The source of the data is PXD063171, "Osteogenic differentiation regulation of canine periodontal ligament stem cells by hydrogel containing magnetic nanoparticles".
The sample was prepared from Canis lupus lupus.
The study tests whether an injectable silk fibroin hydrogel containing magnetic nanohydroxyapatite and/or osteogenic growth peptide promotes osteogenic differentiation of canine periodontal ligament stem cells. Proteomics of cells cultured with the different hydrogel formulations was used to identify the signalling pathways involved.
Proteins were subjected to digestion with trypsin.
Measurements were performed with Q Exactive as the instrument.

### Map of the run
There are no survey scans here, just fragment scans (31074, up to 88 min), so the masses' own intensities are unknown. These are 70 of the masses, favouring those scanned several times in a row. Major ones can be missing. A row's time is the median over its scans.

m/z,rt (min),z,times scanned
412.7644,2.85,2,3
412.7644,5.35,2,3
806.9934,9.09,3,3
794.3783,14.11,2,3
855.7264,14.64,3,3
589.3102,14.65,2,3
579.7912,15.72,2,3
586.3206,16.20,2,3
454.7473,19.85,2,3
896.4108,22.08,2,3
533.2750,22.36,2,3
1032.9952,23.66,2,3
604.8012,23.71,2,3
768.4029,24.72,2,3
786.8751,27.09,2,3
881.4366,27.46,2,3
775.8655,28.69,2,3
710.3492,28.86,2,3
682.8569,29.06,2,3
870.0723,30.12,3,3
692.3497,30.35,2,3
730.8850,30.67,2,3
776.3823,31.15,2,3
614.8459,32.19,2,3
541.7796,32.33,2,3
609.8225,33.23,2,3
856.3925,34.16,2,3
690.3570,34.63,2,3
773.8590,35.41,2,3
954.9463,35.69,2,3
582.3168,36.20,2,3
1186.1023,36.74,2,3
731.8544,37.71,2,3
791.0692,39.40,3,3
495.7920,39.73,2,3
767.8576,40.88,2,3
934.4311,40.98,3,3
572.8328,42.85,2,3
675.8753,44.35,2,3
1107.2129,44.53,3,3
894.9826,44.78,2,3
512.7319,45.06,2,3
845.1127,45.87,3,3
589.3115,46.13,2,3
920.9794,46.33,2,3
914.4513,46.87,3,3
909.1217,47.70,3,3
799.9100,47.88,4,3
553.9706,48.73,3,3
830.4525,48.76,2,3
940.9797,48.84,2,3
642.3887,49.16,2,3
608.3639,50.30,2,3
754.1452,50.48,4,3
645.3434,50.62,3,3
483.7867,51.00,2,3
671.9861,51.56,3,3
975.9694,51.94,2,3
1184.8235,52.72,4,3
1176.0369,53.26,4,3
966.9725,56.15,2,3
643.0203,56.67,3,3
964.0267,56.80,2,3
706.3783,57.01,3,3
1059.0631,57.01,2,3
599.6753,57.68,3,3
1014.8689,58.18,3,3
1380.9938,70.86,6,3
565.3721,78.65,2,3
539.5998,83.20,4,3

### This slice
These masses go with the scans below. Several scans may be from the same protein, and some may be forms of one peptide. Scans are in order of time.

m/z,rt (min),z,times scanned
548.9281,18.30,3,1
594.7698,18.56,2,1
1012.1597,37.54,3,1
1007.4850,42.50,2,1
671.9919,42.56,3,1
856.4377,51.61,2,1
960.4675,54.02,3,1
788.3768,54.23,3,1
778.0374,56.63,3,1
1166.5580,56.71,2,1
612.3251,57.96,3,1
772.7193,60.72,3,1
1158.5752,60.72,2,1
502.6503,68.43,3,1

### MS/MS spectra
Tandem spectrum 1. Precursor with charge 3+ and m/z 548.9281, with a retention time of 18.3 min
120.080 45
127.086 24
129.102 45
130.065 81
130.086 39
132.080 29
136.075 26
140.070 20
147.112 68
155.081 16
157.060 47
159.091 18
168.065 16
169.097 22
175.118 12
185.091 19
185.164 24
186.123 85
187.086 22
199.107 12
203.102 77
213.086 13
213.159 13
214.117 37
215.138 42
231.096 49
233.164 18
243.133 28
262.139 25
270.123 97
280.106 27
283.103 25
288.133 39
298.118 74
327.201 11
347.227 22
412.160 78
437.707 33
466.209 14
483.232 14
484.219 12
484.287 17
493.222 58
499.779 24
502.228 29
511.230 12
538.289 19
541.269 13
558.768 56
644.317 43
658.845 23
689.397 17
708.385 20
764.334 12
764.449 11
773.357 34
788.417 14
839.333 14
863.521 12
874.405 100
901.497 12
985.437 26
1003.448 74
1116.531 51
Ion assignments: 147.112 (y1+), 347.227 (y3+), 484.287 (y4+), 644.317 (y5+), 773.357 (y6+), 874.405 (y7+), 437.707 (y7++), 1003.448 (y8+), 502.228 (y8++), 1116.531 (y9+), 558.768 (y9++), 129.102 (y1-H2O+), 130.086 (y1-NH3+), 985.437 (y8-H2O+), 493.222 (y8-H2O++), 298.118 (b2-H2O+), 412.160 (b3-H2O+), 511.230 (b4-H2O+), 288.133 (a2+), 185.164 (int VL-CO), 186.123 (int NV-CO), 203.102 (int ET-CO), 213.086 (int ET-H2O), 213.159 (int VL), 214.117 (int NV), 215.138 (int LE-CO), 231.096 (int ET), 243.133 (int LE), 327.201 (int NVL), 159.091 (immonium W)
Best hit: EWNVLETEC[Carbamidomethyl]HSLK
Match probability: 0.99
From: Sarcolemmal membrane-associated protein (SLMAP, A0A8I3PN85)

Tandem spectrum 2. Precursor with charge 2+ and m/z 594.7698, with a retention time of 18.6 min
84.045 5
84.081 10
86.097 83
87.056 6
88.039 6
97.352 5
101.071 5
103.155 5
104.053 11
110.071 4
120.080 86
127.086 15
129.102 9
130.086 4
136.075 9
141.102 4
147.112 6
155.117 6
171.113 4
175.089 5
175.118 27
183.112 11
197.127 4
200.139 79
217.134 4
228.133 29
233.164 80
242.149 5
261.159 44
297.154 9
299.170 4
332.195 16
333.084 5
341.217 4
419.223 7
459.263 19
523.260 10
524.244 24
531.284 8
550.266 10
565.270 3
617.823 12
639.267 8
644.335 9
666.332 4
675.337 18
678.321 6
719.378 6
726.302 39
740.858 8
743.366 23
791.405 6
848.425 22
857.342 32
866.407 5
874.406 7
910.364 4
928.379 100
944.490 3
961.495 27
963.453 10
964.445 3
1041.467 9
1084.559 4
Ion assignments: 175.118 (y1+), 524.244 (y4+), 639.267 (y5+), 726.302 (y6+), 857.342 (y7+), 928.379 (y8+), 1041.467 (y9+), 261.159 (b2+), 332.195 (b3+), 550.266 (b5+), 910.364 (y8-H2O+), 233.164 (a2+), 86.097 (immonium L/I), 88.039 (immonium D), 104.053 (immonium M), 120.080 (immonium F), 136.075 (immonium Y)
Best hit: FLAMSDAYDR
Match probability: 0.99
From: Purine nucleoside phosphorylase (PNP, A0A8C0MLT7)
Probable second peptide in the scan: NIIGLQMGTNK, 2+, precursor 594.82. Ions: 147.112 (y1+), 228.133 (b2+), 341.217 (b3+), 419.223 (y4+), 678.321 (y6+), 791.405 (y7+), 848.425 (y8+)

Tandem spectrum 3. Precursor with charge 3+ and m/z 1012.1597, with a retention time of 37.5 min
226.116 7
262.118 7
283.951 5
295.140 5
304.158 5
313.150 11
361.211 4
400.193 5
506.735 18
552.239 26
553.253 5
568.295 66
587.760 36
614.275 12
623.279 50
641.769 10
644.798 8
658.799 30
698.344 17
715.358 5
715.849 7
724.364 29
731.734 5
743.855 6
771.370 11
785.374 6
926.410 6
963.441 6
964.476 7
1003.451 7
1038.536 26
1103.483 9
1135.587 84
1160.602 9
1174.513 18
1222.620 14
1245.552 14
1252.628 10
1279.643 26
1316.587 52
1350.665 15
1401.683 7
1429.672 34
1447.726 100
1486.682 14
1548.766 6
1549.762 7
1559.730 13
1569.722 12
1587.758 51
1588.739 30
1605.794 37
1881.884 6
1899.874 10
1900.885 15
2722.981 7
Ion assignments: 771.370 (y6+), 1038.536 (y9+), 1135.587 (y10+), 568.295 (y10++), 1222.620 (y11+), 1279.643 (y12+), 1350.665 (y13+), 1447.726 (y14+), 724.364 (y14++), 1548.766 (y15+), 1605.794 (y16+), 698.344 (b6+), 785.374 (b7+), 1103.483 (b10+), 552.239 (b10++), 1174.513 (b11+), 587.760 (b11++), 1245.552 (b12+), 623.279 (b12++), 1316.587 (b13+), 658.799 (b13++), 1429.672 (b14+), 1486.682 (b15+), 743.855 (b15++), 1587.758 (b16+), 1899.874 (b20+), 715.358 (y14-H2O++), 715.849 (y14-NH3++), 614.275 (b12-H2O++), 1569.722 (b16-H2O+), 1881.884 (b20-H2O+), 1401.683 (a14+), 226.116 (int PAG), 313.150 (int PAGS), 1549.762 (y15+ isotope), 1900.885 (b20+ isotope)
Best hit: RDTPVESSC[Carbamidomethyl]AAAAIGTPAGSPPGITNSFFR
Match probability: 0.99
From: F-actin monooxygenase (MICAL2, A0A8C0T216)

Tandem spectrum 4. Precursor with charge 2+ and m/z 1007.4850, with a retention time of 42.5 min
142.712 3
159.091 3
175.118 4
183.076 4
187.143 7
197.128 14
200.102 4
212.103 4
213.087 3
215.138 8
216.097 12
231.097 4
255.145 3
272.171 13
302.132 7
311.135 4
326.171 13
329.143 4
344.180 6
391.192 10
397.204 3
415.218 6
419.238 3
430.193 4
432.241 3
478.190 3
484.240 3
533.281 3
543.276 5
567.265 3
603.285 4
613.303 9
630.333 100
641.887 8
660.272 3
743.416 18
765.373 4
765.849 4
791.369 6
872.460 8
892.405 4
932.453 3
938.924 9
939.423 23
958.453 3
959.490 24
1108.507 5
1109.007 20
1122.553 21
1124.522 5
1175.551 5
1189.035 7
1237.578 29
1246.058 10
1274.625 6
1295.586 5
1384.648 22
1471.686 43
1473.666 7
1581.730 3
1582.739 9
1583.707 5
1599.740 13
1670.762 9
Ion assignments: 175.118 (y1+), 272.171 (y2+), 419.238 (y3+), 533.281 (y4+), 630.333 (y5+), 743.416 (y6+), 872.460 (y7+), 959.490 (y8+), 1122.553 (y9+), 1237.578 (y10+), 1471.686 (y12+), 1599.740 (y13+), 1670.762 (y14+), 215.138 (b2+), 344.180 (b3+), 415.218 (b4+), 543.276 (b5+), 892.405 (b8+), 255.145 (y2-NH3+), 613.303 (y5-NH3+), 1581.730 (y13-H2O+), 791.369 (y13-H2O++), 197.128 (b2-H2O+), 326.171 (b3-H2O+), 397.204 (b4-H2O+), 187.143 (a2+), 200.102 (int AQ), 212.103 (int PN), 213.087 (int TE-H2O), 216.097 (int QS), 231.097 (int TE), 302.132 (int TEA), 311.135 (int EAQ-H2O), 329.143 (int EAQ), 430.193 (int TEAQ), 478.190 (int QSFD)
Best hit: LTEAQSFDYSEIPNFPR
Match probability: 0.99
From: Purine nucleoside phosphorylase (PNP, A0A8C0MLT7)

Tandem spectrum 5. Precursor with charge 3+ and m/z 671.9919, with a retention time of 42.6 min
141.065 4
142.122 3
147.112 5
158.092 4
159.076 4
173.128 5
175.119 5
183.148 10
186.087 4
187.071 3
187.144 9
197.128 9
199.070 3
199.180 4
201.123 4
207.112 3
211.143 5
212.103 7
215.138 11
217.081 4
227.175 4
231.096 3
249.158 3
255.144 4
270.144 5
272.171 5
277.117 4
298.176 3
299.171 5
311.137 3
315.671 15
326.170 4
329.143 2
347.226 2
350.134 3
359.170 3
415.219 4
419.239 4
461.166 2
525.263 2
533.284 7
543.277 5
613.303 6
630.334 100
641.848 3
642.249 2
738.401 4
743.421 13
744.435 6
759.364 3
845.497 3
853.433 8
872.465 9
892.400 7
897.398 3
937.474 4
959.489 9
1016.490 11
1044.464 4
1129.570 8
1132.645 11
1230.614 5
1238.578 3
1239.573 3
The same neutral mass as scan 4, at another charge and at about the same time. Recurring here: that scan's y1+, y2+, y3+, y4+, y5+, y6+, y7+ and y8+.
Ion assignments: 175.119 (y1+), 272.171 (y2+), 419.239 (y3+), 533.284 (y4+), 630.334 (y5+), 315.671 (y5++), 743.421 (y6+), 872.465 (y7+), 959.489 (y8+), 215.138 (b2+), 415.219 (b4+), 543.277 (b5+), 892.400 (b8+), 158.092 (y1-NH3+), 255.144 (y2-NH3+), 613.303 (y5-NH3+), 197.128 (b2-H2O+), 326.170 (b3-H2O+), 525.263 (b5-H2O+), 759.364 (b7-H2O+), 187.144 (a2+), 183.148 (int IP-CO), 199.070 (int SE-H2O), 211.143 (int IP), 212.103 (int PN), 217.081 (int SE), 231.096 (int TE), 311.137 (int EAQ-H2O), 329.143 (int EAQ), 350.134 (int SFD), 359.170 (int PNF)
Best hit: LTEAQSFDYSEIPNFPR
Match probability: 0.99
From: Purine nucleoside phosphorylase (PNP, A0A8C0MLT7)

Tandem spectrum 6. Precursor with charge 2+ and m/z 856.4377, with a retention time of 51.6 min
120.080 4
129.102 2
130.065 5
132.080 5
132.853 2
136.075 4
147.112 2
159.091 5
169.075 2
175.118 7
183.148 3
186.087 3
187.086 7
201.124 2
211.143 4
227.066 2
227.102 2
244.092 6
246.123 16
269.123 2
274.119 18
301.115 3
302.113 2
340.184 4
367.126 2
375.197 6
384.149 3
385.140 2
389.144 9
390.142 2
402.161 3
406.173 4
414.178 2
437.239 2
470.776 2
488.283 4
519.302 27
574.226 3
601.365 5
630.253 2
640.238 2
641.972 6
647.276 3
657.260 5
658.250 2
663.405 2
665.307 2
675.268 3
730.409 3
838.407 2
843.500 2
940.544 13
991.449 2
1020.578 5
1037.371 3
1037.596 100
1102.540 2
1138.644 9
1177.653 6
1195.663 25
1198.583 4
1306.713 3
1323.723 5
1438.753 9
Ion assignments: 175.118 (y1+), 375.197 (y3+), 488.283 (y4+), 601.365 (y5+), 730.409 (y6+), 940.544 (y8+), 470.776 (y8++), 1037.596 (y9+), 519.302 (y9++), 1138.644 (y10+), 1195.663 (y11+), 1323.723 (y12+), 1438.753 (y13+), 274.119 (b2+), 389.144 (b3+), 574.226 (b5+), 675.268 (b6+), 1020.578 (y9-NH3+), 1177.653 (y11-H2O+), 657.260 (b6-H2O+), 658.250 (b6-NH3+), 246.123 (a2+), 647.276 (a6+), 183.148 (int PL-CO), 186.087 (int QG), 211.143 (int PL), 244.092 (int DQ), 301.115 (int DQG), 302.113 (int WD), 340.184 (int PLE), 402.161 (int DQGT), 437.239 (int PPLE), 663.405 (int PPLELL), 159.091 (immonium W)
Best hit: SWDQGTPPLELLAER
Match probability: 0.99
From: F-actin monooxygenase (MICAL2, A0A8C0T216)

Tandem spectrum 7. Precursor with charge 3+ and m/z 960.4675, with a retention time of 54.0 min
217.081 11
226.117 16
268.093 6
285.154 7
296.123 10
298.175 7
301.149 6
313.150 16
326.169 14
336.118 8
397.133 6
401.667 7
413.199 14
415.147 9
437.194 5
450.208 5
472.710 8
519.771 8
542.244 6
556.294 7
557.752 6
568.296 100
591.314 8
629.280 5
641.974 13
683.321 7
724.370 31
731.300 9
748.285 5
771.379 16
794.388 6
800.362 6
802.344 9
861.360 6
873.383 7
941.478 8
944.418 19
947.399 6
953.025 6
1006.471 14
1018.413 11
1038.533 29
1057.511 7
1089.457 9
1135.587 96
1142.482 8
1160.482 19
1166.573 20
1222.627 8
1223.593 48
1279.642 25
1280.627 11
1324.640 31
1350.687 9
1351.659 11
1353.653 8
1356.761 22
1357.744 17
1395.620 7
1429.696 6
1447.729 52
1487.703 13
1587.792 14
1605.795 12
Ion assignments: 556.294 (y4+), 771.379 (y6+), 941.478 (y8+), 1038.533 (y9+), 519.771 (y9++), 1135.587 (y10+), 568.296 (y10++), 1222.627 (y11+), 1279.642 (y12+), 1350.687 (y13+), 1447.729 (y14+), 724.370 (y14++), 1605.795 (y16+), 217.081 (b2+), 413.199 (b4+), 542.244 (b5+), 629.280 (b6+), 1018.413 (b10+), 1089.457 (b11+), 1160.482 (b12+), 1587.792 (y16-H2O+), 794.388 (y16-H2O++), 296.123 (b3-H2O+), 1142.482 (b12-H2O+), 226.117 (int PAG), 285.154 (int AAAA), 298.175 (int TPV), 313.150 (int PAGS), 326.169 (int PVE)
Best hit: DTPVESSC[Carbamidomethyl]AAAAIGTPAGSPPGITNSFFR as its M+1 isotope
Match probability: 0.90
From: F-actin monooxygenase (MICAL2, A0A8C0T216)

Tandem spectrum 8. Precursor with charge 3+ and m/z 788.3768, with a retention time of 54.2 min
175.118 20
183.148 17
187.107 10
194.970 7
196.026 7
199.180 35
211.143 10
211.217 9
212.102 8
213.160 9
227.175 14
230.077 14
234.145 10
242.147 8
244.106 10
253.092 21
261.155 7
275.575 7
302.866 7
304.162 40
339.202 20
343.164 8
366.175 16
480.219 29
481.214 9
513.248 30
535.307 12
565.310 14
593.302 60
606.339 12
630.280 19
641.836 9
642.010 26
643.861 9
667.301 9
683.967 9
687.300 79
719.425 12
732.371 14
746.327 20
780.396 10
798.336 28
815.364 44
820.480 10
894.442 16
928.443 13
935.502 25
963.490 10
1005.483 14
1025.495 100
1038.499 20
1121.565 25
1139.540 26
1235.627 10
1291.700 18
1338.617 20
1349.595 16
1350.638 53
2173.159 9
Ion assignments: 175.118 (y1+), 304.162 (y2+), 630.280 (y5+), 687.300 (y6+), 815.364 (y7+), 928.443 (y8+), 1025.495 (y9+), 513.248 (y9++), 1139.540 (y10+), 253.092 (b2+), 366.175 (b3+), 480.219 (b4+), 593.302 (b5+), 894.442 (b8+), 1038.499 (b10+), 1338.617 (b12+), 798.336 (y7-NH3+), 565.310 (a5+), 183.148 (int LP-CO), 211.143 (int LP), 212.102 (int NP), 230.077 (int ND), 242.147 (int LQ), 244.106 (int GW), 339.202 (int PLQ)
Best hit: DHINLPGFSGWNPLQGPNDER
Match probability: 0.99
From: Purine nucleoside phosphorylase (PNP, A0A8C0MLT7)
Probable second peptide in the scan: LLDNWDTLASTLSK, 2+, precursor 788.92. Ions: 227.175 (b2+), 234.145 (y2+), 535.307 (y5+), 606.339 (y6+), 719.425 (y7+), 935.502 (y9+), 1235.627 (y11+)

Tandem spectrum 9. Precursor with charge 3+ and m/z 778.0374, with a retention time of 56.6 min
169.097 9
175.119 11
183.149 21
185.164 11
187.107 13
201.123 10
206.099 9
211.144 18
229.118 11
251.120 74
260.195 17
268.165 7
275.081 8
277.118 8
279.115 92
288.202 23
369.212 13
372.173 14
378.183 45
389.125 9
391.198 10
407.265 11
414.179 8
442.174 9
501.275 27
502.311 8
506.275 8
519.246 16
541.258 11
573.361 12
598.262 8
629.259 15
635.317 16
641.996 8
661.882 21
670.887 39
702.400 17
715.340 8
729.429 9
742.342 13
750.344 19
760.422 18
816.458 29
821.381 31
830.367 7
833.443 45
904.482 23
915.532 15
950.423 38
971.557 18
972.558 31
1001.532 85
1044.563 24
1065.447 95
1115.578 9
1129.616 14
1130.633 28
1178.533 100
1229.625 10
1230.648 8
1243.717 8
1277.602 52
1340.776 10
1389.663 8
Ion assignments: 260.195 (y2+), 573.361 (y5+), 702.400 (y6+), 833.443 (y7+), 904.482 (y8+), 1001.532 (y9+), 501.275 (y9++), 1115.578 (y10+), 1229.625 (y11+), 1389.663 (y12+), 715.340 (b7+), 830.367 (b8+), 598.262 (b6-H2O+)
Best hit: GVEGSWVDIC[Carbamidomethyl]NNPAMEAEILK
Match probability: 0.99
From: long-chain-fatty-acid--CoA ligase (ACSL4, A0A8C0SHY1)
Probable second peptide in the scan: MFVLDEADEMLSR, 2+, precursor 778.36. Ions: 175.119 (y1+), 279.115 (b2+), 378.183 (b3+), 506.275 (y4+), 635.317 (y5+), 750.344 (y6+), 821.381 (y7+), 950.423 (y8+), 1065.447 (y9+), 1178.533 (y10+), 1277.602 (y11+)

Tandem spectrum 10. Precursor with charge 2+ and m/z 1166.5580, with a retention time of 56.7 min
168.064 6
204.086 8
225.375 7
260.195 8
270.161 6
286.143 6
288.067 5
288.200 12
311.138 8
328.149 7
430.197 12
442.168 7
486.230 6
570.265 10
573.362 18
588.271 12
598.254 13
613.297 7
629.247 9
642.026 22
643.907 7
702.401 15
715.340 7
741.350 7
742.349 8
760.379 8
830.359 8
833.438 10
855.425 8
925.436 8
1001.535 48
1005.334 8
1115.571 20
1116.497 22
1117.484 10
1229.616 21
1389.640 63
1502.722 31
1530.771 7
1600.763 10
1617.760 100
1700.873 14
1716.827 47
The same neutral mass as scan 9, in a different charge state and at about the same time. The peaks in common include that scan's y2+, y5+, y6+, y7+, y9+, y10+, y11+ and y12+.
Ion assignments: 260.195 (y2+), 573.362 (y5+), 702.401 (y6+), 833.438 (y7+), 1001.535 (y9+), 1115.571 (y10+), 1229.616 (y11+), 1389.640 (y12+), 1502.722 (y13+), 1617.760 (y14+), 1716.827 (y15+), 286.143 (b3+), 430.197 (b5+), 715.340 (b7+), 830.359 (b8+), 1600.763 (y14-NH3+), 598.254 (b6-H2O+), 925.436 (b9-H2O+)
Best hit: GVEGSWVDIC[Carbamidomethyl]NNPAMEAEILK
Match probability: 0.90
From: long-chain-fatty-acid--CoA ligase (ACSL4, A0A8C0SHY1)

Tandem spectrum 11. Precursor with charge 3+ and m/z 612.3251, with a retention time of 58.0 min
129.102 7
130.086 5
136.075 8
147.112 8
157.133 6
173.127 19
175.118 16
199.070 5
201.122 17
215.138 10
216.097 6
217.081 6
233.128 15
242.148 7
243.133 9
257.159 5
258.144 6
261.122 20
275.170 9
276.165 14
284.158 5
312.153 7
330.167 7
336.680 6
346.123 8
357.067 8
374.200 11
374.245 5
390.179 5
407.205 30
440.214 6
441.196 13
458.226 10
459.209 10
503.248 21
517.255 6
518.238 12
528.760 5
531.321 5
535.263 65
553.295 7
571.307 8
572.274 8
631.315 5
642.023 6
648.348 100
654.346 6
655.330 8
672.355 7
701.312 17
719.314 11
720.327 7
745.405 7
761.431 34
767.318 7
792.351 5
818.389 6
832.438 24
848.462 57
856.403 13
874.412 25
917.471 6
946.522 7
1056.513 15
Ion assignments: 175.118 (y1+), 276.165 (y2+), 407.205 (y3+), 535.263 (y4+), 648.348 (y5+), 761.431 (y6+), 848.462 (y7+), 216.097 (b2+), 458.226 (b4+), 571.307 (b5+), 672.355 (b6+), 874.412 (b8+), 390.179 (y3-NH3+), 517.255 (y4-H2O+), 518.238 (y4-NH3+), 631.315 (y5-NH3+), 199.070 (b2-NH3+), 312.153 (b3-NH3+), 440.214 (b4-H2O+), 441.196 (b4-NH3+), 553.295 (b5-H2O+), 654.346 (b6-H2O+), 655.330 (b6-NH3+), 856.403 (b8-H2O+), 1056.513 (b10-H2O+), 173.127 (int SL-CO), 201.122 (int SL), 215.138 (int LT), 242.148 (int LQ), 243.133 (int LE), 330.167 (int SLE)
Best hit: QSLELTSDLSILQMTR
Match probability: 0.99
From: Sarcolemmal membrane-associated protein (SLMAP, A0A8I3PN85)

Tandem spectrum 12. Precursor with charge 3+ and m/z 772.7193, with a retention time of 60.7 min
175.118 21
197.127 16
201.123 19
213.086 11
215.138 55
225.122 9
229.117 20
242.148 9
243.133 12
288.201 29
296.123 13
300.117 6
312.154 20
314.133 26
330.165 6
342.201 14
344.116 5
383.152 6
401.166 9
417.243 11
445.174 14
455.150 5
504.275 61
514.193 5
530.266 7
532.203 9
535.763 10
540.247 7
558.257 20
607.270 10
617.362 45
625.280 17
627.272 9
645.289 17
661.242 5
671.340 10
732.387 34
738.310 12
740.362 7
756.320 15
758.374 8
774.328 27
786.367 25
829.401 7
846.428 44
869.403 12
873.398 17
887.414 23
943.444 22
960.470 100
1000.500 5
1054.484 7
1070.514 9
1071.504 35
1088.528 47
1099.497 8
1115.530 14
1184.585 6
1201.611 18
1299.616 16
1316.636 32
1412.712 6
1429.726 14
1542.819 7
Ion assignments: 175.118 (y1+), 288.201 (y2+), 417.243 (y3+), 504.275 (y4+), 617.362 (y5+), 732.387 (y6+), 846.428 (y7+), 960.470 (y8+), 1088.528 (y9+), 1201.611 (y10+), 1316.636 (y11+), 1429.726 (y12+), 243.133 (b2+), 330.165 (b3+), 774.328 (b7+), 887.414 (b8+), 1000.500 (b9+), 1115.530 (b10+), 829.401 (y7-NH3+), 943.444 (y8-NH3+), 1070.514 (y9-H2O+), 1071.504 (y9-NH3+), 535.763 (y9-H2O++), 1184.585 (y10-NH3+), 1299.616 (y11-NH3+), 225.122 (b2-H2O+), 312.154 (b3-H2O+), 625.280 (b6-H2O+), 756.320 (b7-H2O+), 869.403 (b8-H2O+), 215.138 (a2+), 201.123 (int IS), 213.086 (int PD), 229.117 (int LD), 242.148 (int LQ), 296.123 (int PDT-H2O), 300.117 (int SPD), 314.133 (int PDT), 342.201 (int LLD), 344.116 (int NND), 401.166 (int SPDT), 445.174 (int PDTM), 558.257 (int PDTML), 671.340 (int PDTMLL)
Best hit: EISPDTMLLDLQNNDISELR
Match probability: 0.99
From: Biglycan (BGN, O02678)

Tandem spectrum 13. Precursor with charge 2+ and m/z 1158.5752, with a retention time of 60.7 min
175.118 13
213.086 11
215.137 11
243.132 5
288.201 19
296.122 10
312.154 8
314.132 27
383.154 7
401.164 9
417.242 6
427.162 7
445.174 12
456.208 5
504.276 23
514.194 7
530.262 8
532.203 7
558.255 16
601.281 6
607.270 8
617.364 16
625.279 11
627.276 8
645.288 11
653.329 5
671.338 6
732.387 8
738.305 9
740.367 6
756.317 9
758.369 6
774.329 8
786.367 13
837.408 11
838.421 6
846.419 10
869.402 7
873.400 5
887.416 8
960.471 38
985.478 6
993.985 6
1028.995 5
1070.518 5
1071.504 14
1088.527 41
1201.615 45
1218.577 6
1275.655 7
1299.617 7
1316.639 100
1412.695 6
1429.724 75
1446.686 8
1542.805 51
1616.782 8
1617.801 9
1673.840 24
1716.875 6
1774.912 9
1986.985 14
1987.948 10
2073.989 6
The same neutral mass as scan 12, in a different charge state and at about the same time. The peaks in common include that scan's y5+, y6+, y7+, y8+, y9+, y10+, y11+ and y12+.
Ion assignments: 175.118 (y1+), 288.201 (y2+), 417.242 (y3+), 504.276 (y4+), 617.364 (y5+), 732.387 (y6+), 846.419 (y7+), 960.471 (y8+), 1088.527 (y9+), 1201.615 (y10+), 1316.639 (y11+), 1429.724 (y12+), 1542.805 (y13+), 1673.840 (y14+), 1774.912 (y15+), 1986.985 (y17+), 993.985 (y17++), 2073.989 (y18+), 243.132 (b2+), 774.329 (b7+), 887.416 (b8+), 1070.518 (y9-H2O+), 1071.504 (y9-NH3+), 1299.617 (y11-NH3+), 1412.695 (y12-NH3+), 985.478 (y17-NH3++), 1028.995 (y18-NH3++), 312.154 (b3-H2O+), 625.279 (b6-H2O+), 756.317 (b7-H2O+), 869.402 (b8-H2O+), 215.137 (a2+), 213.086 (int PD), 296.122 (int PDT-H2O), 314.132 (int PDT), 401.164 (int SPDT), 445.174 (int PDTM), 558.255 (int PDTML), 671.338 (int PDTMLL)
Best hit: EISPDTMLLDLQNNDISELR
Match probability: 0.99
From: Biglycan (BGN, O02678)

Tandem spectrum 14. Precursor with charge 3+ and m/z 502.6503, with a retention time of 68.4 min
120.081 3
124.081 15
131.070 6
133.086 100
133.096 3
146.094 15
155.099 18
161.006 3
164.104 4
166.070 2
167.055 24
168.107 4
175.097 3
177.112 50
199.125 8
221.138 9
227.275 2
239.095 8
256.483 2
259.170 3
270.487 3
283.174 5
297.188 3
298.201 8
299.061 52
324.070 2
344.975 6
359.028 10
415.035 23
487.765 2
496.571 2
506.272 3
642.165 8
Ion assignments: nothing assigned
Best hit: no reliable match

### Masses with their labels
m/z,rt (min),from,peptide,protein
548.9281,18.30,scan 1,EWNVLETEC[Carbamidomethyl]HSLK,SLMAP
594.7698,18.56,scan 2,FLAMSDAYDR,PNP
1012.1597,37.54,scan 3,RDTPVESSC[Carbamidomethyl]AAAAIGTPAGSPPGITNSFFR,MICAL2
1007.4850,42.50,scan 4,LTEAQSFDYSEIPNFPR,PNP
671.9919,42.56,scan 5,LTEAQSFDYSEIPNFPR,PNP
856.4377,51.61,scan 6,SWDQGTPPLELLAER,MICAL2
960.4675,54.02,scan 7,DTPVESSC[Carbamidomethyl]AAAAIGTPAGSPPGITNSFFR as its M+1 isotope,MICAL2
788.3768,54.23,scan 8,DHINLPGFSGWNPLQGPNDER,PNP
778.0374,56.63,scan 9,GVEGSWVDIC[Carbamidomethyl]NNPAMEAEILK,ACSL4
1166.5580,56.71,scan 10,GVEGSWVDIC[Carbamidomethyl]NNPAMEAEILK,ACSL4
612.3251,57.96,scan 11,QSLELTSDLSILQMTR,SLMAP
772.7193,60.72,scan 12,EISPDTMLLDLQNNDISELR,BGN
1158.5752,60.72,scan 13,EISPDTMLLDLQNNDISELR,BGN
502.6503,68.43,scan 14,unassigned,-

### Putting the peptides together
- Scans 1 and 11: 2 peptides of Sarcolemmal membrane-associated protein (SLMAP, A0A8I3PN85). These scans cover residues 684-696 and 719-734 of its 847 residues.
- Scans 2, 4, 5 and 8: 3 peptides of Purine nucleoside phosphorylase (PNP, A0A8C0MLT7). These scans cover residues 43-59, 135-155 and 160-169 of its 290 residues.
- Scans 3, 6 and 7: 3 peptides of F-actin monooxygenase (MICAL2, A0A8C0T216). These scans cover residues 427-441 and 1069-1098 of its 1188 residues.